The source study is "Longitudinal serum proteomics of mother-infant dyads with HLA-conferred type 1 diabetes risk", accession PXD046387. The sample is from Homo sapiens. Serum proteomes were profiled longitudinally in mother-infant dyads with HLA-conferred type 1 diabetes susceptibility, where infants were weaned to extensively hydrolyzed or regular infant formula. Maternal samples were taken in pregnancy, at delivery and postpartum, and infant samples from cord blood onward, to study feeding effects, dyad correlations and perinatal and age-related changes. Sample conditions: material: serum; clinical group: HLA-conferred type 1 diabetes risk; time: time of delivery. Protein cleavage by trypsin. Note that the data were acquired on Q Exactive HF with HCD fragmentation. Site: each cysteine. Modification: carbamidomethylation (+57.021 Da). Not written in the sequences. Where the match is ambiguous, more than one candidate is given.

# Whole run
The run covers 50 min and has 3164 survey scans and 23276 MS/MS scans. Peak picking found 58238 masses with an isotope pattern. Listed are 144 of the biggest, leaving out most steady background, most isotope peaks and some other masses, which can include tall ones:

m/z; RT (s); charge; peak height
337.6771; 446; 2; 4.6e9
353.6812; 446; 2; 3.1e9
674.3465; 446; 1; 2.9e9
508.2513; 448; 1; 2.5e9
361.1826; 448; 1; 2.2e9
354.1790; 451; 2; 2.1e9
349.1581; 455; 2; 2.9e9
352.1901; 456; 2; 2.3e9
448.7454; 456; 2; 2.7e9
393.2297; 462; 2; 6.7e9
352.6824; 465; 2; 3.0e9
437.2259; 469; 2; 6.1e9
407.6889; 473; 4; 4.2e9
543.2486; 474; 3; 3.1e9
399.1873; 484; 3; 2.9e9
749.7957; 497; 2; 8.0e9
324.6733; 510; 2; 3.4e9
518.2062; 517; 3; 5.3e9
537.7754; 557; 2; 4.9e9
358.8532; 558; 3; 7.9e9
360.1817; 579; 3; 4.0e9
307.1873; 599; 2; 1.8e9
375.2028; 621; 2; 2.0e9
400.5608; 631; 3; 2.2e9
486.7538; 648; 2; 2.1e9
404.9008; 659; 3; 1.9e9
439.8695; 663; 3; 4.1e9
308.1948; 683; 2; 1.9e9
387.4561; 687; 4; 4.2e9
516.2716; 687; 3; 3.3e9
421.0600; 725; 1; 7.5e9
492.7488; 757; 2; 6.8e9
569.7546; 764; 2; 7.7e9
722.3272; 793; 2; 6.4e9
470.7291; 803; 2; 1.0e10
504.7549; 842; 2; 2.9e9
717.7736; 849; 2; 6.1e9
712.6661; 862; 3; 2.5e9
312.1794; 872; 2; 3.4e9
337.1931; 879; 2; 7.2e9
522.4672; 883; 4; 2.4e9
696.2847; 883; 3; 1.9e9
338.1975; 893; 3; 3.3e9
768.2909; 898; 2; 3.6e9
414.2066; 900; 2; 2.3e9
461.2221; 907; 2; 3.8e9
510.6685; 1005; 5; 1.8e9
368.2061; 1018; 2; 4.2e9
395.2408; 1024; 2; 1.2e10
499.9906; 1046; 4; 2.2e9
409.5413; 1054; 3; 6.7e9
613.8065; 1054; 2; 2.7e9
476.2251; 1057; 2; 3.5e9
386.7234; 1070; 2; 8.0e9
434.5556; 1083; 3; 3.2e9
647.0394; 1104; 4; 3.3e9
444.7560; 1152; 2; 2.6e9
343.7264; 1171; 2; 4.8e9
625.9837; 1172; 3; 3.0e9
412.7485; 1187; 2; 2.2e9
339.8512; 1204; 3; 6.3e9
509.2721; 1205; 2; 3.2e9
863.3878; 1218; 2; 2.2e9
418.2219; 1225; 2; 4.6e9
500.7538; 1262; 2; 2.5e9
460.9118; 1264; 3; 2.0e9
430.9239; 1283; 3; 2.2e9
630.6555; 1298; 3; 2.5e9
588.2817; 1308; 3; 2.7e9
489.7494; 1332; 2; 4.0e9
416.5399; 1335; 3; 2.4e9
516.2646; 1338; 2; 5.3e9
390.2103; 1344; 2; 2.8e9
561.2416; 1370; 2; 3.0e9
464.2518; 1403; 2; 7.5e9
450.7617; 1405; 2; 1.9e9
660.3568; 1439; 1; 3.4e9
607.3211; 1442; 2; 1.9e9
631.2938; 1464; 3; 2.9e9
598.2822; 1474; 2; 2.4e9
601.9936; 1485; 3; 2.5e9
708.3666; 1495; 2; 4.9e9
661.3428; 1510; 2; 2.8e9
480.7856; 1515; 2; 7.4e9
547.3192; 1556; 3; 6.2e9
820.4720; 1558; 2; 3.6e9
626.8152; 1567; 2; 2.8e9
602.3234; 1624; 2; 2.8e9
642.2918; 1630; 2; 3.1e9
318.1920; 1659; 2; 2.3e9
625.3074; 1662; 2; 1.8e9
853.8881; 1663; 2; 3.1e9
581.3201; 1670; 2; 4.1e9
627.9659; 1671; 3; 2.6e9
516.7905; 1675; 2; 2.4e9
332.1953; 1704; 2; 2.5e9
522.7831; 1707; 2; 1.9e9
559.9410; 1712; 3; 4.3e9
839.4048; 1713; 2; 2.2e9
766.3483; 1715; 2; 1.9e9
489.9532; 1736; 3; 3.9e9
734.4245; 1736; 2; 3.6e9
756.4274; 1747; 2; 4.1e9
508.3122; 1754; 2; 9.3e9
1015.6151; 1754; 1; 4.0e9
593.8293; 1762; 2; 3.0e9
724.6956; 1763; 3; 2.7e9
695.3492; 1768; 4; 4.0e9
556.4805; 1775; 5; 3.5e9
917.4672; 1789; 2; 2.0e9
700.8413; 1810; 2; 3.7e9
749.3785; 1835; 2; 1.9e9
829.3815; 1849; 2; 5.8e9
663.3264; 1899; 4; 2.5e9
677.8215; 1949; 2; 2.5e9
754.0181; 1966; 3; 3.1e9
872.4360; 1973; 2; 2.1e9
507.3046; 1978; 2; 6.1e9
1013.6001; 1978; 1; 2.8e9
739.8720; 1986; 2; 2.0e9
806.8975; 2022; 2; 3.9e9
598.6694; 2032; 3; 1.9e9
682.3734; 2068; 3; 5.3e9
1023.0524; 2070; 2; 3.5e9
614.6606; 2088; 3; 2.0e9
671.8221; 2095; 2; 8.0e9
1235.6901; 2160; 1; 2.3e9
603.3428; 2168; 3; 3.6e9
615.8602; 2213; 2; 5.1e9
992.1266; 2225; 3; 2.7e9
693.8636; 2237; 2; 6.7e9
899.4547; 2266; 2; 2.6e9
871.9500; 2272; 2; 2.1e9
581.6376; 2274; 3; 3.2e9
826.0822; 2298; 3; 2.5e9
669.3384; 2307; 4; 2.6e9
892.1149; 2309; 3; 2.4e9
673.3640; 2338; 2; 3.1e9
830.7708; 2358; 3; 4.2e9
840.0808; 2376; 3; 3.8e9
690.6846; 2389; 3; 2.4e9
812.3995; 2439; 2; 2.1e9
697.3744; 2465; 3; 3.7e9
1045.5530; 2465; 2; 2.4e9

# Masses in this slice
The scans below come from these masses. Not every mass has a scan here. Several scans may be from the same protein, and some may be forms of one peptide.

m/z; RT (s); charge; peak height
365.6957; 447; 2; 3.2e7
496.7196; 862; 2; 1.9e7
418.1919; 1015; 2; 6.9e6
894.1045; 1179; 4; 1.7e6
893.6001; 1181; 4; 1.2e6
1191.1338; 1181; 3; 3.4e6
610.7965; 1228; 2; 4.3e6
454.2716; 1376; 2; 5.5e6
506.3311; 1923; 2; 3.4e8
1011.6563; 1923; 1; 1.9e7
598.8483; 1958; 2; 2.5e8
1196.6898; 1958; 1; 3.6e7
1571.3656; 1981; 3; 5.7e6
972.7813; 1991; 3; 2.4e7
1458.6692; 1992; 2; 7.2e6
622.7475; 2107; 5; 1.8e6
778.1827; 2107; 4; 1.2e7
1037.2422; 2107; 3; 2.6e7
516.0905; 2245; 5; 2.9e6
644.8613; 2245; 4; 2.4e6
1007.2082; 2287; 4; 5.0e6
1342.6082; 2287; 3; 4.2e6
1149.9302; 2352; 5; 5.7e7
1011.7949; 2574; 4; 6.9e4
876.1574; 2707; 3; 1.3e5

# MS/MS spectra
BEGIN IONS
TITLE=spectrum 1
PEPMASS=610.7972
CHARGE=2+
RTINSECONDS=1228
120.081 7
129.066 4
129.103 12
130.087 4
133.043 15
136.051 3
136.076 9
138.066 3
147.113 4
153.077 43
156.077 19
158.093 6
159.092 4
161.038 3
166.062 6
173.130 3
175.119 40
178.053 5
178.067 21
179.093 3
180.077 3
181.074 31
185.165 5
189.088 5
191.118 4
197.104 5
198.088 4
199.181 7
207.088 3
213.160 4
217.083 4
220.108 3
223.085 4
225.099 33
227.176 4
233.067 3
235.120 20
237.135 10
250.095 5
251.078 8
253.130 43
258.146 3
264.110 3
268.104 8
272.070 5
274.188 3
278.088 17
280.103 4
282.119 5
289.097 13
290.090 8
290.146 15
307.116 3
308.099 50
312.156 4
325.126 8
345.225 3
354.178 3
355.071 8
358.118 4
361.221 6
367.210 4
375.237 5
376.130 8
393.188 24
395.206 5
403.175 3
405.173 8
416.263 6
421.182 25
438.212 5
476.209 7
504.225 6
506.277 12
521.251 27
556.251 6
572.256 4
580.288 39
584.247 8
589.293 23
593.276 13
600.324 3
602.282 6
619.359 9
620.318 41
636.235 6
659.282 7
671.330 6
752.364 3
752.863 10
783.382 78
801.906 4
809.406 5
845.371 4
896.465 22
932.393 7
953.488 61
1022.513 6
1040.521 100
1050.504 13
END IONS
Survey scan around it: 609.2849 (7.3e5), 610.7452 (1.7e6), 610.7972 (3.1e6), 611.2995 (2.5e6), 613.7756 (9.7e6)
Sequence: [Carbamyl]-HSGLYVCSVR
Assignment confidence: fairly confident
Other contenders: nothing close
Source protein: Pregnancy-specific beta-1-glycoprotein 1 (PSG1, P11464) (or a close relative)
Marked peaks: y1 = 175.119, y2 = 274.188, y3 = 361.221, y4 = 521.251, y5 = 620.318, y6 = 783.382, y7 = 896.465, y8 = 953.488, y9 = 1040.521, b1 = 181.074, b2 = 268.104, b3 = 325.126, b4 = 438.212, y1-NH3 = 158.093, y4-NH3 = 504.225, y9-H2O = 1022.513, b2-H2O = 250.095, b3-H2O = 307.116, a1 = 153.077, parent-NH3 2+ = 602.282, SGL internal = 258.146, C(cam) immonium = 133.043, Y immonium = 136.076

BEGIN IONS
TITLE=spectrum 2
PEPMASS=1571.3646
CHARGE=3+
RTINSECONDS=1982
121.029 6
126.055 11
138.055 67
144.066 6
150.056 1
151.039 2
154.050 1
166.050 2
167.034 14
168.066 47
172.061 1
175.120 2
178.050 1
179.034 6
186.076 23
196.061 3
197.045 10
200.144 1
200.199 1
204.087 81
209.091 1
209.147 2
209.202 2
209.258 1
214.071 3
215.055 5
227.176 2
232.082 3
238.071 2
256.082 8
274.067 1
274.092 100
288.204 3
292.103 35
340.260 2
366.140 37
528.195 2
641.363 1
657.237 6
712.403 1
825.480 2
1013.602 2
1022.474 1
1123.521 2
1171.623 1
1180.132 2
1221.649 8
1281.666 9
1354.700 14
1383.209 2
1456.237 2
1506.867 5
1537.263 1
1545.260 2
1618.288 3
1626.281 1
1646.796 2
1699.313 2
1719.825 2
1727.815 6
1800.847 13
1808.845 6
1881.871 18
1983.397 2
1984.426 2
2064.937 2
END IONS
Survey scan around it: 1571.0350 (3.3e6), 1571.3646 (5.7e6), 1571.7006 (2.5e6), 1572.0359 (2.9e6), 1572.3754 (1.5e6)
Sequence: ILILPSVTRN[Glycan:HexNAc4Hex5Fuc1NeuAc2]ETGPYQCEIR picked at isotope +2
Assignment confidence: fairly confident
Other contenders: nothing close
Source protein: Pregnancy-specific beta-1-glycoprotein 1 (PSG1, P11464) (or a close relative)
Marked peaks: y1 = 175.120, y2 = 288.204, y8 = 1022.474, y9 = 1123.521, b2 = 227.176, b3 = 340.260, HexNAc fragment = 138.055, HexNAc fragment = 144.066, HexNAc-2H2O = 168.066, HexNAc-H2O = 186.076, HexNAc = 204.087, NeuAc-H2O = 274.092, NeuAc = 292.103, HexHexNAc = 366.140, Hex2HexNAc = 528.195, HexHexNAcNeuAc = 657.237, Y0 2+ = 1180.132, Y1 2+ = 1281.666, Y1+Fuc 2+ = 1354.700, Y2 2+ = 1383.209, Y2+Fuc 2+ = 1456.237, Y4 2+ = 1545.260, Y5 2+ = 1626.281

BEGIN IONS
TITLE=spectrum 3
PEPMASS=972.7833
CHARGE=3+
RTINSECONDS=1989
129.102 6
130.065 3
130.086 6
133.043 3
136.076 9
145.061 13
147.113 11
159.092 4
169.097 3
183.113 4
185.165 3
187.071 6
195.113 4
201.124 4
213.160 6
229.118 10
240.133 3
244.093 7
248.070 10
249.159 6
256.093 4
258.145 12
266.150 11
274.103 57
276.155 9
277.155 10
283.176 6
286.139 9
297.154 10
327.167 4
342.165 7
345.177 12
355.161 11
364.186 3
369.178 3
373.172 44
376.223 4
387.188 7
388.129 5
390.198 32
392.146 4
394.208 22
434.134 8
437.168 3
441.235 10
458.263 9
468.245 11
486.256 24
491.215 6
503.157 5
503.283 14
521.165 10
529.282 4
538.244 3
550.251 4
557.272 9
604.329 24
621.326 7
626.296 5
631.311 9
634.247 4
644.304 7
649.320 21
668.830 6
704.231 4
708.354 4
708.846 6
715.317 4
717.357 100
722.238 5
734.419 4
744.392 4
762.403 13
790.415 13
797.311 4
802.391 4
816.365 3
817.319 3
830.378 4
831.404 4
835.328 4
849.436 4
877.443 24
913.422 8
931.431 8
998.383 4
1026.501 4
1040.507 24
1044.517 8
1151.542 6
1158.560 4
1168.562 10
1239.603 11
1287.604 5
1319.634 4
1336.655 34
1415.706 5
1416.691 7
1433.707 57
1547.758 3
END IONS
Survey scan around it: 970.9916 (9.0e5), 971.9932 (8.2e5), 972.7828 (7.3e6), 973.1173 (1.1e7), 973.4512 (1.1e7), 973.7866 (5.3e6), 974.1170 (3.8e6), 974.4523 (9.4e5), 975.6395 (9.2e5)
Sequence: SGEVLYLSCSADSNPPAQYSWTINEK
Assignment confidence: confident
Other contenders: nothing close
Source protein: Pregnancy-specific beta-1-glycoprotein 1 (PSG1, P11464)
Marked peaks: y1 = 147.113, y2 = 276.155, y3 = 390.198, y4 = 503.283, y5 = 604.329, y6 = 790.415, y7 = 877.443, y8 = 1040.507, y9 = 1168.562, y10 = 1239.603, y11 = 1336.655, y11 2+ = 668.830, y12 = 1433.707, y12 2+ = 717.357, y13 = 1547.758, b2 = 145.061, b3 = 274.103, b4 = 373.172, b5 = 486.256, b6 = 649.320, b7 = 762.403, b8 = 849.436, y1-H2O = 129.102, y1-NH3 = 130.086, y2-H2O = 258.145, y9-NH3 = 1151.542, y11-NH3 = 1319.634, y12-H2O = 1415.706, y12-NH3 = 1416.691, y12-H2O 2+ = 708.354, y12-NH3 2+ = 708.846, b3-H2O = 256.093, b4-H2O = 355.161, b5-H2O = 468.245, b6-H2O = 631.311, b7-H2O = 744.392, a4 = 345.177, a5 = 458.263, a6 = 621.326, PA internal = 169.097, LS-H2O internal = 183.113, VL-CO internal = 185.165, GE internal = 187.071, PP internal = 195.113, LS internal = 201.124, VL internal = 213.160, EV internal = 229.118, NE internal = 244.093, SC internal = 248.070, LY-CO internal = 249.159, PPA internal = 266.150, LY internal = 277.155, GEV internal = 286.139, PAQ internal = 297.154, YLS internal = 364.186, VLY internal = 376.223, PPAQ internal = 394.208, CSAD internal = 434.134, PPAQY internal = 557.272, PPAQYS internal = 644.304, C(cam) immonium = 133.043, Y immonium = 136.076, W immonium = 159.092

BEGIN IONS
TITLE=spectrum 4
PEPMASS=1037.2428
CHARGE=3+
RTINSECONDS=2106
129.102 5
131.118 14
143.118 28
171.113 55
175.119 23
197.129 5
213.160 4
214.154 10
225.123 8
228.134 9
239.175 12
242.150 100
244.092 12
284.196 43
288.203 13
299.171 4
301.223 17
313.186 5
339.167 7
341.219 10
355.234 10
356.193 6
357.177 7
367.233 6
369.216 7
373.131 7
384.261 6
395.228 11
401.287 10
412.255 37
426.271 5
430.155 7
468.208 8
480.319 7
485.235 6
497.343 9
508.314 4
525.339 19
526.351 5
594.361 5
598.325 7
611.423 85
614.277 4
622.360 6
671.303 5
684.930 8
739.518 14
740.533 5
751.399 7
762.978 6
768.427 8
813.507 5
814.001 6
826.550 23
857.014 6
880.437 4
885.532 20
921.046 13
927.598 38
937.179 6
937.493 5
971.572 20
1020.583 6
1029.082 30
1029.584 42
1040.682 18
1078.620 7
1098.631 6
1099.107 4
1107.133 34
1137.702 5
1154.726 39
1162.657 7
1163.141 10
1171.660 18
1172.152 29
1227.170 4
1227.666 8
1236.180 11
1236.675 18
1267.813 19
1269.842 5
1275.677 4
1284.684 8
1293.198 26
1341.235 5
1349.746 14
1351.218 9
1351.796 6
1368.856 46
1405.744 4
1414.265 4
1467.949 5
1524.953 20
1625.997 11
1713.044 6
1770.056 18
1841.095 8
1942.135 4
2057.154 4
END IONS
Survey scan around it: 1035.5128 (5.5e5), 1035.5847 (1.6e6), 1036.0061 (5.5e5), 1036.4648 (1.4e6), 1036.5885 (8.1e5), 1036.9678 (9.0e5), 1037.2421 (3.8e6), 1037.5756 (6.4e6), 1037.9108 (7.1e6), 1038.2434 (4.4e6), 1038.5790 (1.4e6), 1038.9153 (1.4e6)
Sequence: AVLQLNEEGVDTAGSTGVTLNLTSKPIILR
Assignment confidence: confident
Other contenders: nothing close
Source protein: Corticosteroid-binding globulin (SERPINA6, P08185)
Marked peaks: y1 = 175.119, y2 = 288.203, y3 = 401.287, y5 = 611.423, y6 = 739.518, y7 = 826.550, y8 = 927.598, y9 = 1040.682, y10 = 1154.726, y11 = 1267.813, y12 = 1368.856, y12 2+ = 684.930, y14 = 1524.953, y14 2+ = 762.978, y15 = 1625.997, y15 2+ = 813.507, y16 = 1713.044, y16 2+ = 857.014, y17 = 1770.056, y17 2+ = 885.532, y18 = 1841.095, y18 2+ = 921.046, y19 = 1942.135, y19 2+ = 971.572, y20 = 2057.154, y20 2+ = 1029.082, y21 2+ = 1078.620, y22 2+ = 1107.133, y23 2+ = 1171.660, y24 2+ = 1236.180, y25 2+ = 1293.198, y26 2+ = 1349.746, b2 = 171.113, b3 = 284.196, b4 = 412.255, b5 = 525.339, b7 = 768.427, y3-NH3 = 384.261, y4-NH3 = 497.343, y10-NH3 = 1137.702, y20-NH3 2+ = 1020.583, y22-NH3 2+ = 1098.631, y23-H2O 2+ = 1162.657, y23-NH3 2+ = 1163.141, y24-H2O 2+ = 1227.170, y24-NH3 2+ = 1227.666, y25-NH3 2+ = 1284.684, y26-NH3 2+ = 1341.235, b4-NH3 = 395.228, b5-NH3 = 508.314, b6-NH3 = 622.360, b7-NH3 = 751.399, b8-NH3 = 880.437, a2 = 143.118, VL internal = 213.160, LQ-CO internal = 214.154, LN internal = 228.134, LQ internal = 242.150, NE internal = 244.092, SKP internal = 313.186, LNE-H2O internal = 339.167, VLQ internal = 341.219, LQL internal = 355.234, QLN internal = 356.193, LNE internal = 357.177, SKPI internal = 426.271, NEEG internal = 430.155, QLNE internal = 485.235, y20 2+ isotope = 1029.584, y23 2+ isotope = 1172.152, y24 2+ isotope = 1236.675

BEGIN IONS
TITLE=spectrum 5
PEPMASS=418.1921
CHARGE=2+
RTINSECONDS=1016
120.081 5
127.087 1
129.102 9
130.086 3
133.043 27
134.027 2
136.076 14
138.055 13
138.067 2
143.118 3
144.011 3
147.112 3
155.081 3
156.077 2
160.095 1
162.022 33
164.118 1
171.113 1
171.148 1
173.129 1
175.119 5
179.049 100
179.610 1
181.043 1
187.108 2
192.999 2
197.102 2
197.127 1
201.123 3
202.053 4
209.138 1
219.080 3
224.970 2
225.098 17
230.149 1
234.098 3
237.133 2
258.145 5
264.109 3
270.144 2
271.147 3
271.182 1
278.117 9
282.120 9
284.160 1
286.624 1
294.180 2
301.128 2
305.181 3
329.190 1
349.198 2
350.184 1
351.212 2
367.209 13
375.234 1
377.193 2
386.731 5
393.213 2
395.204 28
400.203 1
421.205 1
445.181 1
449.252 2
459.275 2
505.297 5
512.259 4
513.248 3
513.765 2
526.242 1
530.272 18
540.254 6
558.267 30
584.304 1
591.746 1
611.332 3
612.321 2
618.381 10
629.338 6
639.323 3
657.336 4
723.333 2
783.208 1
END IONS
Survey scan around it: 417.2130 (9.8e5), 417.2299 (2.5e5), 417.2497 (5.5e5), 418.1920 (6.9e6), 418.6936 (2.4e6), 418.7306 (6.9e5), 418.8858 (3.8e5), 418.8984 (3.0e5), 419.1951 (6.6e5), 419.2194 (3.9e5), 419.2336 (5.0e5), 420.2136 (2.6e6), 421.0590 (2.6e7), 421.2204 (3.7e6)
Sequence: HSGLYVC
Assignment confidence: fairly confident
Other contenders: nothing close
Source protein: Pregnancy-specific beta-1-glycoprotein 1 (PSG1, P11464) (or a close relative)
Marked peaks: y1 = 179.049, y2 = 278.117, b2 = 225.098, b3 = 282.120, b4 = 395.204, b5 = 558.267, b6 = 657.336, b3-H2O = 264.109, b4-H2O = 377.193, b5-H2O = 540.254, b6-H2O = 639.323, a2 = 197.102, a4 = 367.209, a5 = 530.272, a6 = 629.338, GL-CO internal = 143.118, GL internal = 171.113, SGL internal = 258.145, SGLY internal = 421.205, C(cam) immonium = 133.043, Y immonium = 136.076

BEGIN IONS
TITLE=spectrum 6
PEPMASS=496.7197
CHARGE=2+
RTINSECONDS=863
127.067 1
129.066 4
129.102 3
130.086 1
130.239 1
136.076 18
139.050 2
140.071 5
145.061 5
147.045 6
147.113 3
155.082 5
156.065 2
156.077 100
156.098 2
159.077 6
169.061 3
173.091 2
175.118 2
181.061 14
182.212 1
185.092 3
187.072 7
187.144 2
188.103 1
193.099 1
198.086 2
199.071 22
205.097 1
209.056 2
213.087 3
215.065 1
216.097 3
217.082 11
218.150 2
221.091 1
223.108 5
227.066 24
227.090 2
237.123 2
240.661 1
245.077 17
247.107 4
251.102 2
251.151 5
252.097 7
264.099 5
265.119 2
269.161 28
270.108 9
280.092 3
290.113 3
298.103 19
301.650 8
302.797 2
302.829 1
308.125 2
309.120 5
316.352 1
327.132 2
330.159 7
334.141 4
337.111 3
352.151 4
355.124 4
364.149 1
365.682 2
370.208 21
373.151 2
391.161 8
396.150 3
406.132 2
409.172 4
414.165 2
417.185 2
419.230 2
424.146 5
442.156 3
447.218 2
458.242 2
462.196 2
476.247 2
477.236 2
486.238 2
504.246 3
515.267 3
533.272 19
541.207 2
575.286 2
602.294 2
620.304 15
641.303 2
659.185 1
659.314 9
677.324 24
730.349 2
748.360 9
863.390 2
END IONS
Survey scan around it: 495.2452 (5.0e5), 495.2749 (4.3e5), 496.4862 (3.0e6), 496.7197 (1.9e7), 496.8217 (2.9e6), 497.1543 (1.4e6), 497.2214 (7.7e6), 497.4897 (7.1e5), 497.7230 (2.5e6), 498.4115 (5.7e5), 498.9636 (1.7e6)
Sequence: EDAGSYTLH
Assignment confidence: confident
Other contenders: nothing close
Source protein: Pregnancy-specific beta-1-glycoprotein 1 (PSG1, P11464) (or a close relative)
Marked peaks: y1 = 156.077, y2 = 269.161, y3 = 370.208, y4 = 533.272, y5 = 620.304, y6 = 677.324, y7 = 748.360, y8 = 863.390, b2 = 245.077, y2-H2O = 251.151, y5-H2O = 602.294, y5-H2O 2+ = 301.650, y6-H2O = 659.314, y6-H2O 2+ = 330.159, y7-H2O = 730.349, y7-H2O 2+ = 365.682, b2-H2O = 227.066, b3-H2O = 298.103, b4-H2O = 355.124, b5-H2O = 442.156, a2 = 217.082, AG internal = 129.066, GS internal = 145.061, DA-CO internal = 159.077, DA internal = 187.072, AGS-H2O internal = 198.086, AGS internal = 216.097, SY-CO internal = 223.108, YT-CO internal = 237.123, YT-H2O internal = 247.107, SY internal = 251.102, YT internal = 265.119, GSY-H2O internal = 290.113, GSY internal = 308.125, SYT-H2O internal = 334.141, SYT internal = 352.151, GSYT internal = 409.172, Y immonium = 136.076

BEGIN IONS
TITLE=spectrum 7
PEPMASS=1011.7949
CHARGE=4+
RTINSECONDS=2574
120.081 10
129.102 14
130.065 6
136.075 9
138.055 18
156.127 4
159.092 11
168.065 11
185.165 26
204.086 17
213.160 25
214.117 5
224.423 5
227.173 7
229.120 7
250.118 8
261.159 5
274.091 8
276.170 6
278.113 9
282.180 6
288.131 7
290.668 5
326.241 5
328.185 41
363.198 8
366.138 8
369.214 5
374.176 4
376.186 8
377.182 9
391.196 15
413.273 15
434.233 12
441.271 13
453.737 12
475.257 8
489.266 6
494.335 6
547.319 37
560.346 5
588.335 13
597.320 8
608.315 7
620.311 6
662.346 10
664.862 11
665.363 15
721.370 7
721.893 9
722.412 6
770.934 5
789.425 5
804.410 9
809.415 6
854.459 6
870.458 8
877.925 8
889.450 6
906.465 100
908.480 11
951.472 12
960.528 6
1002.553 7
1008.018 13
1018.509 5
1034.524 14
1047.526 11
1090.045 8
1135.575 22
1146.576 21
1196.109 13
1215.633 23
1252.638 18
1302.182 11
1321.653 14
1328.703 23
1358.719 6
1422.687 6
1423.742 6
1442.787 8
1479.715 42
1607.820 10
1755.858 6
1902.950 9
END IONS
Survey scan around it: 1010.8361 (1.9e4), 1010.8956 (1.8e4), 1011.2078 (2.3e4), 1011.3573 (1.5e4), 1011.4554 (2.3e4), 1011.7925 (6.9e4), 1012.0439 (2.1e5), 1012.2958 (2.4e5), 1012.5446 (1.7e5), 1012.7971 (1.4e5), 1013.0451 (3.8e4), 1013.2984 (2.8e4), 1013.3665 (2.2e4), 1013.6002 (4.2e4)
Sequence: IVDLFSGLDSPAILVLVNYIFFKGTWTQPFDLASTR
Assignment confidence: confident
Other contenders: nothing close
Source protein: Corticosteroid-binding globulin (SERPINA6, P08185)
Marked peaks: y2 = 276.170, y3 = 363.198, y4 = 434.233, y5 = 547.319, y6 = 662.346, y7 = 809.415, y8 = 906.465, y8 2+ = 453.737, y9 = 1034.524, y10 = 1135.575, y11 = 1321.653, y12 = 1422.687, y13 = 1479.715, y14 = 1607.820, y14 2+ = 804.410, y16 2+ = 951.472, y17 2+ = 1008.018, y19 2+ = 1146.576, y20 2+ = 1196.109, y21 2+ = 1252.638, y22 2+ = 1302.182, y23 2+ = 1358.719, b2 = 213.160, b3 = 328.185, b4 = 441.271, b5 = 588.335, b10 = 1047.526, b12 = 1215.633, b13 = 1328.703, y8-NH3 = 889.450, a2 = 185.165, a4 = 413.273, a5 = 560.346, VN internal = 214.117, IL internal = 227.173, DL internal = 229.120, NY-CO internal = 250.118, LF internal = 261.159, NY internal = 278.113, PAI internal = 282.180, TW internal = 288.131, ILV internal = 326.241, SPAI internal = 369.214, DLF internal = 376.186, VNY internal = 377.182, NYI internal = 391.196, VDLF internal = 475.257, PAILV internal = 494.335, F immonium = 120.081, Y immonium = 136.075, W immonium = 159.092

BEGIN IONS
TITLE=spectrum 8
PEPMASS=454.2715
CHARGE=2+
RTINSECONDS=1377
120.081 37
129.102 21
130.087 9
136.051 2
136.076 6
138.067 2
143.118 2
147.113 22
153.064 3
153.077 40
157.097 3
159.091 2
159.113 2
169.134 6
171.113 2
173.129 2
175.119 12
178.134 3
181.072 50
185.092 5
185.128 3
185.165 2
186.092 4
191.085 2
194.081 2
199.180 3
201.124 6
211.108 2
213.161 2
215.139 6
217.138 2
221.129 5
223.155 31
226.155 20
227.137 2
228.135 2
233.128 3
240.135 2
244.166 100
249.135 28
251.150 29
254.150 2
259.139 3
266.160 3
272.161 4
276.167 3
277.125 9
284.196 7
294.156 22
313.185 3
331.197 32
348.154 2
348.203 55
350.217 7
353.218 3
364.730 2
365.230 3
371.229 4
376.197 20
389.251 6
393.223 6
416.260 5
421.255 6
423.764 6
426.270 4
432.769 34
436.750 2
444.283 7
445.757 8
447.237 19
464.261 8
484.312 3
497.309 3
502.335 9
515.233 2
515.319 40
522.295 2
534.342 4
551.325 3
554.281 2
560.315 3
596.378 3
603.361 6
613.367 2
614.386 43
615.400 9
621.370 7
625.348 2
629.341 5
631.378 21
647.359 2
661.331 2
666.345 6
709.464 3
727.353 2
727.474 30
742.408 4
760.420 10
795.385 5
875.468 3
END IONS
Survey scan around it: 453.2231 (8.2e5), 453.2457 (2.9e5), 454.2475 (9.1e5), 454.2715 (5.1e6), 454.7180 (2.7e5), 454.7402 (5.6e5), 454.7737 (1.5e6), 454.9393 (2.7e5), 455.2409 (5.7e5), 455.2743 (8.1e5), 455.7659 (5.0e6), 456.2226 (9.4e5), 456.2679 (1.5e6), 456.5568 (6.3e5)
Sequence: [Carbamyl]-HLVALSPK
Assignment confidence: fairly confident
Other contenders: nothing close
Source protein: Corticosteroid-binding globulin (SERPINA6, P08185)
Marked peaks: y1 = 147.113, y2 = 244.166, y3 = 331.197, y4 = 444.283, y5 = 515.319, y6 = 614.386, y7 = 727.474, b1 = 181.072, b2 = 294.156, b3 = 393.223, b4 = 464.261, y1-H2O = 129.102, y1-NH3 = 130.087, y2-H2O = 226.155, y2-NH3 = 227.137, y3-H2O = 313.185, y4-H2O = 426.270, y5-H2O = 497.309, y6-H2O = 596.378, y7-H2O = 709.464, a1 = 153.077, a2 = 266.160, a3 = 365.230, parent-NH3 2+ = 445.757, VA-CO internal = 143.118, SP-CO internal = 157.097, VA internal = 171.113, LS-CO internal = 173.129, SP internal = 185.092, AL internal = 185.128, LV-CO internal = 185.165, LS internal = 201.124, LV internal = 213.161, ALS-H2O internal = 254.150, ALS internal = 272.161, LVA internal = 284.196, VALS internal = 371.229

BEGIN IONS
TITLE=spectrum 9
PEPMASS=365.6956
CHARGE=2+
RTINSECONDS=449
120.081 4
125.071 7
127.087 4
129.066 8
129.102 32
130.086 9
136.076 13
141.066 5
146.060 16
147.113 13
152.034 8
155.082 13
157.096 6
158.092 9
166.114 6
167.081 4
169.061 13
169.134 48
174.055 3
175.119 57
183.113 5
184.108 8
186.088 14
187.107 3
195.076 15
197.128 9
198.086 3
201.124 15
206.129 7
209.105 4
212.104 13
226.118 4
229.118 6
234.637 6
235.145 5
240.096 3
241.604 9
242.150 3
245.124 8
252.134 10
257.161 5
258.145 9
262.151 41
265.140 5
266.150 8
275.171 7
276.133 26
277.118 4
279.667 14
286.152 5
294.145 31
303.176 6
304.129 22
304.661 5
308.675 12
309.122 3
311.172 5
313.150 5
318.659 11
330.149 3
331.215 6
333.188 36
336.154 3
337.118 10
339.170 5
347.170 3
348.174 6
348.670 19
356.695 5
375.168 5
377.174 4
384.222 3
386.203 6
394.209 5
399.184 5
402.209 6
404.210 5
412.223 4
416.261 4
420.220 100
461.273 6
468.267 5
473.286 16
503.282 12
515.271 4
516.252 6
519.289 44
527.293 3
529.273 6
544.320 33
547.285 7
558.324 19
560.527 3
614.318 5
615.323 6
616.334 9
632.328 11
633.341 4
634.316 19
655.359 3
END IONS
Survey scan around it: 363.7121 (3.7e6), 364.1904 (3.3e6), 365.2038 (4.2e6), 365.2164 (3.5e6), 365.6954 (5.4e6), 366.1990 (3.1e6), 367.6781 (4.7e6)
Sequence: NPVSASR
Assignment confidence: confident
Other contenders: nothing close
Source protein: Pregnancy-specific beta-1-glycoprotein 1 (PSG1, P11464) (or a close relative)
Marked peaks: y1 = 175.119, y2 = 262.151, y3 = 333.188, y4 = 420.220, y5 = 519.289, y6 2+ = 308.675, b2 = 212.104, b3 = 311.172, y1-NH3 = 158.092, y2-NH3 = 245.124, y4-H2O = 402.209, b2-NH3 = 195.076, b3-NH3 = 294.145, a2 = 184.108, parent-H2O 2+ = 356.695, VSA internal = 258.145

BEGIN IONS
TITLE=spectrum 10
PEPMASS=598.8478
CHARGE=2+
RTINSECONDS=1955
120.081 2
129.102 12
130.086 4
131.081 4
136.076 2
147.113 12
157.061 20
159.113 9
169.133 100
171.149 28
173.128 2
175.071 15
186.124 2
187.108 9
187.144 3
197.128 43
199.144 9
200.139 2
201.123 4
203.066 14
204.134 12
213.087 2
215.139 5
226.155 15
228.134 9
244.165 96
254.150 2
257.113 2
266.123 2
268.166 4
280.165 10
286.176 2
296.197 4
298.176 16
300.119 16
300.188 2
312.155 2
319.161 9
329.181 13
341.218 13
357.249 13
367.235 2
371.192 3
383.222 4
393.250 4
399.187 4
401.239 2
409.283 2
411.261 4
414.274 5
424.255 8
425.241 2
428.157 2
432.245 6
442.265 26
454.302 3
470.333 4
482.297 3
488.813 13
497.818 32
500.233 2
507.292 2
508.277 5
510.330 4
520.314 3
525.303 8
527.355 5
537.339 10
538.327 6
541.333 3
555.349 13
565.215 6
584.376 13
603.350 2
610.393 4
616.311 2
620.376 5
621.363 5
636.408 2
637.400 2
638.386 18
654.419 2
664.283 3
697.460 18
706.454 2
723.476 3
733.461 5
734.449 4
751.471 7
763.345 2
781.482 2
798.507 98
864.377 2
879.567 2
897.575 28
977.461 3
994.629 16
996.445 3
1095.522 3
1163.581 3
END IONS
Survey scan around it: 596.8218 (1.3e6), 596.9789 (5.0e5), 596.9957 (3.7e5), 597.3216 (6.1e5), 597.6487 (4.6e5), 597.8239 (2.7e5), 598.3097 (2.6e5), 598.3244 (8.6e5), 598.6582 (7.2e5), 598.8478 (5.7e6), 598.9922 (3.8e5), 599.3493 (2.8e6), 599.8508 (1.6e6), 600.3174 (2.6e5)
Sequence: SDPVTLNLLPK
Assignment confidence: confident
Other contenders: nothing close
Source protein: Pregnancy-specific beta-1-glycoprotein 1 (PSG1, P11464) (or a close relative)
Marked peaks: y1 = 147.113, y2 = 244.165, y3 = 357.249, y4 = 470.333, y5 = 584.376, y6 = 697.460, y7 = 798.507, y8 = 897.575, y9 = 994.629, y9 2+ = 497.818, b2 = 203.066, b3 = 300.119, b4 = 399.187, b5 = 500.233, y1-H2O = 129.102, y1-NH3 = 130.086, y2-H2O = 226.155, y7-NH3 = 781.482, y8-H2O = 879.567, y9-H2O 2+ = 488.813, a2 = 175.071, a4 = 371.192, PV-CO internal = 169.133, VT-CO internal = 173.128, TL-CO internal = 187.144, PV internal = 197.128, LN-CO internal = 200.139, VT internal = 201.123, DP internal = 213.087, TL internal = 215.139, LN internal = 228.134, PVT-H2O internal = 280.165, PVT internal = 298.176, DPV internal = 312.155, TLN internal = 329.181, LNL internal = 341.218, PVTL internal = 411.261, TLNL internal = 442.265, LNLL internal = 454.302, PVTLN internal = 525.303, PVTLNL internal = 638.386

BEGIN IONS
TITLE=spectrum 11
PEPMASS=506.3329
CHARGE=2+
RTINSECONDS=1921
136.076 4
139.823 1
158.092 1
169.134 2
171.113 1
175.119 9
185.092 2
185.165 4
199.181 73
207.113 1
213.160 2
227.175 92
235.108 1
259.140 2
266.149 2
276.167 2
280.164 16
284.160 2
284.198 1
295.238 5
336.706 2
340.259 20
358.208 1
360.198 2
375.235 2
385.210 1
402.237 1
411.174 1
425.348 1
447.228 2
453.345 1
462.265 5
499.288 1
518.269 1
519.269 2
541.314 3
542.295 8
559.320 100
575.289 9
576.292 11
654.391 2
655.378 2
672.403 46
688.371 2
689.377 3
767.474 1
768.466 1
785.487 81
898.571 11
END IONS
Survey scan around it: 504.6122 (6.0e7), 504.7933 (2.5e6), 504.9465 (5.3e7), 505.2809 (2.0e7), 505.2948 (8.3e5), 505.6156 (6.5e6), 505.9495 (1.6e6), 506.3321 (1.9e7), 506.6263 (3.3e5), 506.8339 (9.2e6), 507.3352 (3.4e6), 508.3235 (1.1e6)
Sequence: ILILPSVTR
Assignment confidence: confident
Other contenders: nothing close
Source protein: Pregnancy-specific beta-1-glycoprotein 1 (PSG1, P11464) (or a close relative)
Marked peaks: y1 = 175.119, y2 = 276.167, y3 = 375.235, y4 = 462.265, y5 = 559.320, y5 2+ = 280.164, y6 = 672.403, y6 2+ = 336.706, y7 = 785.487, y8 = 898.571, b2 = 227.175, b3 = 340.259, b4 = 453.345, y1-NH3 = 158.092, y2-NH3 = 259.140, y3-NH3 = 358.208, y5-H2O = 541.314, y5-NH3 = 542.295, y6-H2O = 654.391, y6-NH3 = 655.378, y7-H2O = 767.474, y7-NH3 = 768.466, a2 = 199.181, a4 = 425.348, PS internal = 185.092, PSV-H2O internal = 266.149, PSV internal = 284.160, PSVT internal = 385.210

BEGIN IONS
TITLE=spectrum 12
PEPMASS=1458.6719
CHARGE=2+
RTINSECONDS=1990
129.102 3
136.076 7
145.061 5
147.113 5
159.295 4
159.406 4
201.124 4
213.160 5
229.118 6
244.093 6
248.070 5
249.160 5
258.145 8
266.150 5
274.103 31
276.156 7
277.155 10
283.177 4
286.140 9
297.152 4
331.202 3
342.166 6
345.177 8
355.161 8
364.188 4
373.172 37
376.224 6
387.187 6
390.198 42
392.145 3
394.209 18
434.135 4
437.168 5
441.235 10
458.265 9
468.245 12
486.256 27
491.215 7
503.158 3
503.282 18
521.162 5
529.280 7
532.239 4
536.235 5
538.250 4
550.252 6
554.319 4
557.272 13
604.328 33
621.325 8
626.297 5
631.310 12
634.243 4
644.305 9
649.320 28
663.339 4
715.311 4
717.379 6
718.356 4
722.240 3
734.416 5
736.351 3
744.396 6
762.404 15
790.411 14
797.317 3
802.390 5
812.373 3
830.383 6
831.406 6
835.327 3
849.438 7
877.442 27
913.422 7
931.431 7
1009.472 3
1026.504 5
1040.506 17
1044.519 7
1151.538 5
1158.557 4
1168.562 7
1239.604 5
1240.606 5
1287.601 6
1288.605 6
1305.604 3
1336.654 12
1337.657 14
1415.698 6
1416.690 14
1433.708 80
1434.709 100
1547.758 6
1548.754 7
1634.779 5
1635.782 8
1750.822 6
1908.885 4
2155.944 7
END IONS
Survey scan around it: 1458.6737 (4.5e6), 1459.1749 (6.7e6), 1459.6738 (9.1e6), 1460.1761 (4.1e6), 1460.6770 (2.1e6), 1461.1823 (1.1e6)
The same neutral mass as scan 3, at another charge and at about the same time. Recurring here: that scan's y6, y7, y8, y9, y10, y11, y12 and y13.
Sequence: SGEVLYLSCSADSNPPAQYSWTINEK
Assignment confidence: confident
Other contenders: nothing close
Source protein: Pregnancy-specific beta-1-glycoprotein 1 (PSG1, P11464)
Marked peaks: y1 = 147.113, y2 = 276.156, y3 = 390.198, y4 = 503.282, y5 = 604.328, y6 = 790.411, y7 = 877.442, y8 = 1040.506, y9 = 1168.562, y10 = 1239.604, y11 = 1336.654, y12 = 1433.708, y13 = 1547.758, y14 = 1634.779, b2 = 145.061, b3 = 274.103, b4 = 373.172, b5 = 486.256, b6 = 649.320, b7 = 762.404, b8 = 849.438, b9 = 1009.472, y1-H2O = 129.102, y2-H2O = 258.145, y9-NH3 = 1151.538, y12-H2O = 1415.698, y12-NH3 = 1416.690, b4-H2O = 355.161, b5-H2O = 468.245, b6-H2O = 631.310, b7-H2O = 744.396, a4 = 345.177, a5 = 458.265, a6 = 621.325, LS internal = 201.124, VL internal = 213.160, EV internal = 229.118, NE internal = 244.093, SC internal = 248.070, LY-CO internal = 249.160, PPA internal = 266.150, LY internal = 277.155, GEV internal = 286.140, YLS internal = 364.188, VLY internal = 376.224, PPAQ internal = 394.209, CSAD internal = 434.135, PPAQY internal = 557.272, PPAQYS internal = 644.305, Y immonium = 136.076, y10 isotope = 1240.606, y11 isotope = 1337.657, y12 isotope = 1434.709, y13 isotope = 1548.754, y14 isotope = 1635.782

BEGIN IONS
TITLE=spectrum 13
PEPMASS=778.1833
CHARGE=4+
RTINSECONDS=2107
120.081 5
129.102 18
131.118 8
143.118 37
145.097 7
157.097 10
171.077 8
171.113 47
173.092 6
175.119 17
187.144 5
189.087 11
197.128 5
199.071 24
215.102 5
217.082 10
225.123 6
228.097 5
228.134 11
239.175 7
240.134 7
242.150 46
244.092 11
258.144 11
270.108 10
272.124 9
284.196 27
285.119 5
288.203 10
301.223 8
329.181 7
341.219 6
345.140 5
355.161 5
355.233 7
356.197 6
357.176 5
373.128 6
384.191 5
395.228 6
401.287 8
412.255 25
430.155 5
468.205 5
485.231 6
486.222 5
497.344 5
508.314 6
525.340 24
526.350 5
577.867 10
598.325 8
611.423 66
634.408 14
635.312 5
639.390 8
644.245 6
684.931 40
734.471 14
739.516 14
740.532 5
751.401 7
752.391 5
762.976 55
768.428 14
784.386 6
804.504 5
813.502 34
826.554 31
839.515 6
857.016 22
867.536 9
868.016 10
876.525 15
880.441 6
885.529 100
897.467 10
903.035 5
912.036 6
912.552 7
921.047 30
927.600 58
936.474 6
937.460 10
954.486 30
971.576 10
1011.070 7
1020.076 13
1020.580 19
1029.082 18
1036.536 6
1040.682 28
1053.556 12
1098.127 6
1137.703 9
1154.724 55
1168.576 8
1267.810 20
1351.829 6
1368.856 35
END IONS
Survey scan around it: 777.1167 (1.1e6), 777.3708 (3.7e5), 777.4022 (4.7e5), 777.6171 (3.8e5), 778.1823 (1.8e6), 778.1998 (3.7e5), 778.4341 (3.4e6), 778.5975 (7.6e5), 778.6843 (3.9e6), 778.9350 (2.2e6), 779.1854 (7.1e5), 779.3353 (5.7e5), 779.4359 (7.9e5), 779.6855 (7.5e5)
Same neutral mass as scan 4, at another charge and at about the same time. Recurring here: scan 4's y12 2+, y14 2+, y15 2+, y16 2+, y17 2+, y18 2+, y19 2+ and y20 2+.
Sequence: AVLQLNEEGVDTAGSTGVTLNLTSKPIILR
Assignment confidence: confident
Other contenders: nothing close
Source protein: Corticosteroid-binding globulin (SERPINA6, P08185)
Marked peaks: y1 = 175.119, y2 = 288.203, y3 = 401.287, y5 = 611.423, y6 = 739.516, y7 = 826.554, y8 = 927.600, y9 = 1040.682, y10 = 1154.724, y10 2+ = 577.867, y11 = 1267.810, y11 2+ = 634.408, y12 = 1368.856, y12 2+ = 684.931, y13 2+ = 734.471, y14 2+ = 762.976, y15 2+ = 813.502, y16 2+ = 857.016, y17 2+ = 885.529, y18 2+ = 921.047, y19 2+ = 971.576, y20 2+ = 1029.082, b2 = 171.113, b3 = 284.196, b4 = 412.255, b5 = 525.340, b7 = 768.428, b8 = 897.467, b9 = 954.486, b10 = 1053.556, b11 = 1168.576, y4-NH3 = 497.344, y10-NH3 = 1137.703, y12-NH3 = 1351.829, y17-H2O 2+ = 876.525, y18-H2O 2+ = 912.036, y20-H2O 2+ = 1020.076, y22-H2O 2+ = 1098.127, b4-NH3 = 395.228, b5-NH3 = 508.314, b7-NH3 = 751.401, b8-NH3 = 880.441, b9-H2O = 936.474, b9-NH3 = 937.460, b10-NH3 = 1036.536, a2 = 143.118, GV-CO internal = 129.102, TA-CO internal = 145.097, GV internal = 157.097, ST-H2O internal = 171.077, TA internal = 173.092, ST internal = 189.087, DT-H2O internal = 199.071, VD internal = 215.102, DT internal = 217.082, LN internal = 228.134, TGV-H2O internal = 240.134, LQ internal = 242.150, NE internal = 244.092, TGV internal = 258.144, GVD internal = 272.124, TLN internal = 329.181, VLQ internal = 341.219, DTAG internal = 345.140, LQL internal = 355.233, LNE internal = 357.176, NEEG internal = 430.155, LNEE internal = 486.222, y20-H2O 2+ isotope = 1020.580

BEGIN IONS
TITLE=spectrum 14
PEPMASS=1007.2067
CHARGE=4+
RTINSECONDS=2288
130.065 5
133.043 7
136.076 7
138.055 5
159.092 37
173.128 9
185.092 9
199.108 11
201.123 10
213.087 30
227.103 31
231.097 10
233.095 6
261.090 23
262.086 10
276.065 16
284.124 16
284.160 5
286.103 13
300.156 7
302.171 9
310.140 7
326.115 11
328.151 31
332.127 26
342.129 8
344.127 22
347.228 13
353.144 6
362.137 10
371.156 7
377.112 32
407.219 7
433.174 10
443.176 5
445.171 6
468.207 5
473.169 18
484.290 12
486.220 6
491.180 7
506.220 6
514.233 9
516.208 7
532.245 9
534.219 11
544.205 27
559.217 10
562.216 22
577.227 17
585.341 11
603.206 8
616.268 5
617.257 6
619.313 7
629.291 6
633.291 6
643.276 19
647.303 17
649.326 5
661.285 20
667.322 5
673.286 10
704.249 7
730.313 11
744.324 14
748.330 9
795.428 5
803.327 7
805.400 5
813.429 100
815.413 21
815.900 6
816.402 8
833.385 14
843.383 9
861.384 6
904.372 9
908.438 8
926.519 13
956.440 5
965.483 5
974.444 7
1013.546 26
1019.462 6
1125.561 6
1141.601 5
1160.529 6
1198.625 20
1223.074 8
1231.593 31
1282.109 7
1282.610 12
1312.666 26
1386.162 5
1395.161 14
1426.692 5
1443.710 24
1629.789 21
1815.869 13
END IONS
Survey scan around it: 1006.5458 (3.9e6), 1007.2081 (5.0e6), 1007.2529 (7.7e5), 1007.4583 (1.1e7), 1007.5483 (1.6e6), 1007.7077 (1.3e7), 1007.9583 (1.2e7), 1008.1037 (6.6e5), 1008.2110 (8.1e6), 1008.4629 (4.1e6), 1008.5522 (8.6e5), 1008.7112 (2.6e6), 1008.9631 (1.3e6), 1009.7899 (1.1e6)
Sequence: ETMEAVSLTCDPETPDASYLWWMNGQSLPMTHSLK
Assignment confidence: confident
Other contenders: nothing close
Source protein: Pregnancy-specific beta-1-glycoprotein 1 (PSG1, P11464)
Marked peaks: y3 = 347.228, y4 = 484.290, y5 = 585.341, y7 = 813.429, y7 2+ = 407.219, y8 = 926.519, y9 = 1013.546, y10 = 1141.601, y11 = 1198.625, y12 = 1312.666, y13 = 1443.710, y14 = 1629.789, y15 = 1815.869, y15 2+ = 908.438, y19 2+ = 1125.561, y21 2+ = 1231.593, y22 2+ = 1282.109, y24 2+ = 1395.161, b2 = 231.097, b3 = 362.137, b4 = 491.180, b5 = 562.216, b6 = 661.285, b7 = 748.330, y7-H2O = 795.428, y13-NH3 = 1426.692, y21-NH3 2+ = 1223.074, y24-H2O 2+ = 1386.162, b2-H2O = 213.087, b3-H2O = 344.127, b4-H2O = 473.169, b5-H2O = 544.205, b6-H2O = 643.276, b7-H2O = 730.313, b8-H2O = 843.383, a5 = 534.219, a6 = 633.291, SL-CO internal = 173.128, TP internal = 199.108, SL internal = 201.123, PE internal = 227.103, TM internal = 233.095, ME internal = 261.090, TC internal = 262.086, CD internal = 276.065, PDA internal = 284.124, SLT-H2O internal = 284.160, EAV internal = 300.156, SLT internal = 302.171, PET-H2O internal = 310.140, PET internal = 328.151, MEA internal = 332.127, DPE internal = 342.129, PDAS internal = 371.156, TCD internal = 377.112, TMEA internal = 433.174, DPET internal = 443.176, PDASYL internal = 647.303, PMTHSL internal = 667.322, C(cam) immonium = 133.043, Y immonium = 136.076, W immonium = 159.092, y22 2+ isotope = 1282.610

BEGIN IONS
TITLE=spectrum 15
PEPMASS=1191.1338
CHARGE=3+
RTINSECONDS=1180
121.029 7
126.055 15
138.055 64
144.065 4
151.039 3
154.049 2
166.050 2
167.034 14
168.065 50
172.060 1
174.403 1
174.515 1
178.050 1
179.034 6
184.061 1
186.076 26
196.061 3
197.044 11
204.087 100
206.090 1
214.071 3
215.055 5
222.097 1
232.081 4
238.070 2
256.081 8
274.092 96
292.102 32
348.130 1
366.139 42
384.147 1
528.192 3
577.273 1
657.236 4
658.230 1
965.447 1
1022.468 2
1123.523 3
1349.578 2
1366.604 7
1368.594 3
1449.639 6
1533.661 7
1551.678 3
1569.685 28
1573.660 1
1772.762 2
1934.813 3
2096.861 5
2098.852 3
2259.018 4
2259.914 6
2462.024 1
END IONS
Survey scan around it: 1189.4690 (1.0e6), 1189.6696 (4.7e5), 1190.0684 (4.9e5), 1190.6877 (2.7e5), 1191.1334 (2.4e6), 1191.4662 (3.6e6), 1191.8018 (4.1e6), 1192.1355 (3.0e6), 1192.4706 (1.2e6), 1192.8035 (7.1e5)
Sequence: N[Glycan:HexNAc4Hex5NeuAc2]ETGPYQCEIR
Assignment confidence: fairly confident
Other contenders: nothing close
Source protein: Pregnancy-specific beta-1-glycoprotein 1 (PSG1, P11464) (or a close relative)
Marked peaks: y4 = 577.273, y7 = 965.447, y8 = 1022.468, y9 = 1123.523, b4-H2O = 384.147, HexNAc fragment = 138.055, HexNAc fragment = 144.065, HexNAc-2H2O = 168.065, HexNAc-H2O = 186.076, HexNAc = 204.087, NeuAc-H2O = 274.092, NeuAc = 292.102, HexHexNAc = 366.139, Hex2HexNAc = 528.192, HexHexNAcNeuAc = 657.236, Y0 = 1366.604, Y1 = 1569.685, Y2 = 1772.762, Y3 = 1934.813, Y4 = 2096.861

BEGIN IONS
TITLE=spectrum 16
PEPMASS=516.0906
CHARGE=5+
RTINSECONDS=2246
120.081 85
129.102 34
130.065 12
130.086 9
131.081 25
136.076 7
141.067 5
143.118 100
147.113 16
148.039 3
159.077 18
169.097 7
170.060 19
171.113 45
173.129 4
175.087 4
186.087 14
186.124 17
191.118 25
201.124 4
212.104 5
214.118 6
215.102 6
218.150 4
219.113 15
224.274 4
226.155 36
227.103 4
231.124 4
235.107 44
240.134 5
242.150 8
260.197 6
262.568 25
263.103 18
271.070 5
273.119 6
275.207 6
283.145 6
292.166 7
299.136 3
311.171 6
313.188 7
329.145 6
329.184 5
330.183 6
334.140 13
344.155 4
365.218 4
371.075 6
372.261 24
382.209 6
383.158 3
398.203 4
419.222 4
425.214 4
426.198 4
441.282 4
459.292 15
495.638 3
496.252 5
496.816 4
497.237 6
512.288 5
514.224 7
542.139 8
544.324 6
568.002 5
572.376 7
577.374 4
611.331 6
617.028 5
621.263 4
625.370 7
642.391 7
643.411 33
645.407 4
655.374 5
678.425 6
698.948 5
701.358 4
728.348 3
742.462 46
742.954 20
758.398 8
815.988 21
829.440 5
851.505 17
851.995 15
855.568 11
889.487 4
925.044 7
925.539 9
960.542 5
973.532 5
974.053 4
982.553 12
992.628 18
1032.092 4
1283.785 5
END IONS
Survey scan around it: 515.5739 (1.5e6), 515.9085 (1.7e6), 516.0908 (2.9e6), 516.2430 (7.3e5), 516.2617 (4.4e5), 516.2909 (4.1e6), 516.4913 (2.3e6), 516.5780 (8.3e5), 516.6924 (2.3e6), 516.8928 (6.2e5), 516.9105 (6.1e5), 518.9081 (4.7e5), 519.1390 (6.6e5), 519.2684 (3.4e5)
Sequence: GLASANVDFAFSLYKHLVALSPKK
Assignment confidence: confident
Other contenders: nothing close
Source protein: Corticosteroid-binding globulin (SERPINA6, P08185)
Marked peaks: y1 = 147.113, y2 = 275.207, y3 = 372.261, y4 = 459.292, y5 = 572.376, y6 = 643.411, y8 = 855.568, y9 = 992.628, y9 2+ = 496.816, y11 = 1283.785, y11 2+ = 642.391, y12 2+ = 698.948, y13 2+ = 742.462, y14 2+ = 815.988, y14 3+ = 544.324, y15 2+ = 851.505, y15 3+ = 568.002, y16 2+ = 925.044, y16 3+ = 617.028, y17 2+ = 982.553, y17 3+ = 655.374, y18 2+ = 1032.092, b2 = 171.113, b3 = 242.150, b4 = 329.184, b8 = 728.348, y1-H2O = 129.102, y1-NH3 = 130.086, y4-H2O = 441.282, y17-NH3 2+ = 974.053, b4-H2O = 311.171, b5-H2O = 382.209, b6-H2O = 496.252, b6-NH3 = 497.237, a2 = 143.118, AS-CO internal = 131.081, AS-H2O internal = 141.067, AS internal = 159.077, SL-CO internal = 173.129, AN internal = 186.087, NV-CO internal = 186.124, FA-CO internal = 191.118, SL internal = 201.124, NV internal = 214.118, VD internal = 215.102, FA internal = 219.113, PK internal = 226.155, FS internal = 235.107, DF internal = 263.103, SAN internal = 273.119, YK internal = 292.166, SPK internal = 313.188, NVD internal = 329.145, DFA internal = 334.140, ASAN internal = 344.155, F immonium = 120.081, Y immonium = 136.076, y16 2+ isotope = 925.539

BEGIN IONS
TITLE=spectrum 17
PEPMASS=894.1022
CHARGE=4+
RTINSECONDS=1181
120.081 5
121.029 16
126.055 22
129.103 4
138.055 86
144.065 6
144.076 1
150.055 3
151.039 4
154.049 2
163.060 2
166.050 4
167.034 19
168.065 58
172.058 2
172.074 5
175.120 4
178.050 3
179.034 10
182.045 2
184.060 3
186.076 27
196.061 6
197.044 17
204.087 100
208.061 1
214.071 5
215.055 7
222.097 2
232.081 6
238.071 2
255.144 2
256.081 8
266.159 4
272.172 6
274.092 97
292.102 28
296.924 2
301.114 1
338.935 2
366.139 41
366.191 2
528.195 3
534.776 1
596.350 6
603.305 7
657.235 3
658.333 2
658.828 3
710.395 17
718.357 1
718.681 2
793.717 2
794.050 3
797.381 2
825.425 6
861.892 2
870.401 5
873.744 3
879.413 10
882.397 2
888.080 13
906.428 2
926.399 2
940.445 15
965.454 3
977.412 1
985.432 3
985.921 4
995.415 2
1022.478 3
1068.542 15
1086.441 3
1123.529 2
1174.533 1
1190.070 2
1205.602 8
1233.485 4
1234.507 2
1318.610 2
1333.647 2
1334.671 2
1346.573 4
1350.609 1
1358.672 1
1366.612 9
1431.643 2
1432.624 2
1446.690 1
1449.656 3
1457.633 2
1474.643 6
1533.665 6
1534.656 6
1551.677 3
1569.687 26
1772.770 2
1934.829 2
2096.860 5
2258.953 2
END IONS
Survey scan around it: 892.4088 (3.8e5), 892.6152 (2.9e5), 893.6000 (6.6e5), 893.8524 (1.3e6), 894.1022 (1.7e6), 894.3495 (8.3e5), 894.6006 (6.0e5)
Sequence: N[Glycan:HexNAc4Hex5NeuAc2]ETGPYQCEIR picked at isotope +2
Assignment confidence: fairly confident
Other contenders: nothing close
Source protein: Pregnancy-specific beta-1-glycoprotein 1 (PSG1, P11464) (or a close relative)
Marked peaks: y1 = 175.120, y7 = 965.454, y8 = 1022.478, y9 = 1123.529, HexNAc fragment = 138.055, HexNAc fragment = 144.065, HexNAc-2H2O = 168.065, HexNAc-H2O = 186.076, HexNAc = 204.087, NeuAc-H2O = 274.092, NeuAc = 292.102, HexHexNAc = 366.139, Hex2HexNAc = 528.195, HexHexNAcNeuAc = 657.235, Y0 = 1366.612, Y1 = 1569.687, Y2 = 1772.770, Y3 = 1934.829, Y4 = 2096.860, Y5 = 2258.953

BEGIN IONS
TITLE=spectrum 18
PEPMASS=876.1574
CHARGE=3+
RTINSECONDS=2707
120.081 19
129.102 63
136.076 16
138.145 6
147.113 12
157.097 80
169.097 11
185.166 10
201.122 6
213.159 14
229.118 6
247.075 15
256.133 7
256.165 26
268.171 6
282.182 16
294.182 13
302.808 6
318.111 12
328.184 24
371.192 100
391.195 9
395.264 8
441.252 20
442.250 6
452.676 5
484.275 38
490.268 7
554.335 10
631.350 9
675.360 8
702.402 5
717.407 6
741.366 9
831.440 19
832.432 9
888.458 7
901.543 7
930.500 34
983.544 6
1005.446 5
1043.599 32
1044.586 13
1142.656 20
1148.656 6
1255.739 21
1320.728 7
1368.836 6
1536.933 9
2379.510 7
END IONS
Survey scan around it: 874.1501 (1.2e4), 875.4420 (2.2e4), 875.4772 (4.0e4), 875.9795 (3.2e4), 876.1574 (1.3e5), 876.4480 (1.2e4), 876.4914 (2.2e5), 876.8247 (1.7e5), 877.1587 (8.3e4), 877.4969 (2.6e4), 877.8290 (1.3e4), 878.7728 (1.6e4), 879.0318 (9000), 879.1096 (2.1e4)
Sequence: [Carbamyl]-IVDLFSGLDSPAILVLVNYIFFK
Assignment confidence: fairly confident
Other contenders: nothing close
Source protein: Corticosteroid-binding globulin (SERPINA6, P08185)
Marked peaks: y1 = 147.113, y2 = 294.182, y3 = 441.252, y4 = 554.335, y5 = 717.407, y6 = 831.440, y7 = 930.500, y8 = 1043.599, y9 = 1142.656, y10 = 1255.739, y11 = 1368.836, y13 = 1536.933, b1 = 157.097, b2 = 256.165, b3 = 371.192, b4 = 484.275, b5 = 631.350, a1 = 129.102, PA internal = 169.097, LV-CO internal = 185.166, DL-CO internal = 201.122, LV internal = 213.159, DL internal = 229.118, PAI internal = 282.182, VDL internal = 328.184, NYI internal = 391.195, PAIL internal = 395.264, LVNY internal = 490.268, F immonium = 120.081, Y immonium = 136.076

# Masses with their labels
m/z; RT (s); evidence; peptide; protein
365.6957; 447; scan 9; NPVSASR; PSG1 (or a close relative)
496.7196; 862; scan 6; EDAGSYTLH; PSG1 (or a close relative)
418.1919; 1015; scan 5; HSGLYVC; PSG1 (or a close relative)
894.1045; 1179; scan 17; N[Glycan:HexNAc4Hex5NeuAc2]ETGPYQCEIR picked at isotope +2; PSG1 (or a close relative)
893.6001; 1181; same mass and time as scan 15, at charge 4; N[Glycan:HexNAc4Hex5NeuAc2]ETGPYQCEIR; PSG1 (or a close relative)
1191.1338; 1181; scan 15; N[Glycan:HexNAc4Hex5NeuAc2]ETGPYQCEIR; PSG1 (or a close relative)
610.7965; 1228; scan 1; [Carbamyl]-HSGLYVCSVR; PSG1 (or a close relative)
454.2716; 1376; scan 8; [Carbamyl]-HLVALSPK; SERPINA6
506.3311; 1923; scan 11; ILILPSVTR; PSG1 (or a close relative)
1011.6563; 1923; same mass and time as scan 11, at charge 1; ILILPSVTR; PSG1 (or a close relative)
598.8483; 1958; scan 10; SDPVTLNLLPK; PSG1 (or a close relative)
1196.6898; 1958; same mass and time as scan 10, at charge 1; SDPVTLNLLPK; PSG1 (or a close relative)
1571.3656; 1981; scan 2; ILILPSVTRN[Glycan:HexNAc4Hex5Fuc1NeuAc2]ETGPYQCEIR picked at isotope +2; PSG1 (or a close relative)
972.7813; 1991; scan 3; SGEVLYLSCSADSNPPAQYSWTINEK; PSG1
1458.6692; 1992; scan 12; SGEVLYLSCSADSNPPAQYSWTINEK; PSG1
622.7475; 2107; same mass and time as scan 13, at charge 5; AVLQLNEEGVDTAGSTGVTLNLTSKPIILR; SERPINA6
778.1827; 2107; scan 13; AVLQLNEEGVDTAGSTGVTLNLTSKPIILR; SERPINA6
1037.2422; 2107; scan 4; AVLQLNEEGVDTAGSTGVTLNLTSKPIILR; SERPINA6
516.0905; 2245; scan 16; GLASANVDFAFSLYKHLVALSPKK; SERPINA6
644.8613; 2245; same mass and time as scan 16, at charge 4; GLASANVDFAFSLYKHLVALSPKK; SERPINA6
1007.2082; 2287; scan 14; ETMEAVSLTCDPETPDASYLWWMNGQSLPMTHSLK; PSG1
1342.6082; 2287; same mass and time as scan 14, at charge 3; ETMEAVSLTCDPETPDASYLWWMNGQSLPMTHSLK; PSG1
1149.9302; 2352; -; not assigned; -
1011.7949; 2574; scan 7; IVDLFSGLDSPAILVLVNYIFFKGTWTQPFDLASTR; SERPINA6
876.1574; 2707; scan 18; [Carbamyl]-IVDLFSGLDSPAILVLVNYIFFK; SERPINA6

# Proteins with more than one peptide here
- Scans 1, 2, 3, 5, 6, 9, 10, 11, 12, 14, 15 and 17: 10 peptides of Pregnancy-specific beta-1-glycoprotein 1 (PSG1, P11464). These scans cover residues 115-123, 160-194, 221-238, 294-313, 346-371 and 388-397 of its 419 residues. 8 of the peptides could also come from a close relative.
- Scans 4, 7, 8, 13, 16 and 18: 5 peptides of Corticosteroid-binding globulin (SERPINA6, P08185). These scans cover residues 38-61, 182-217 and 349-378 of its 405 residues.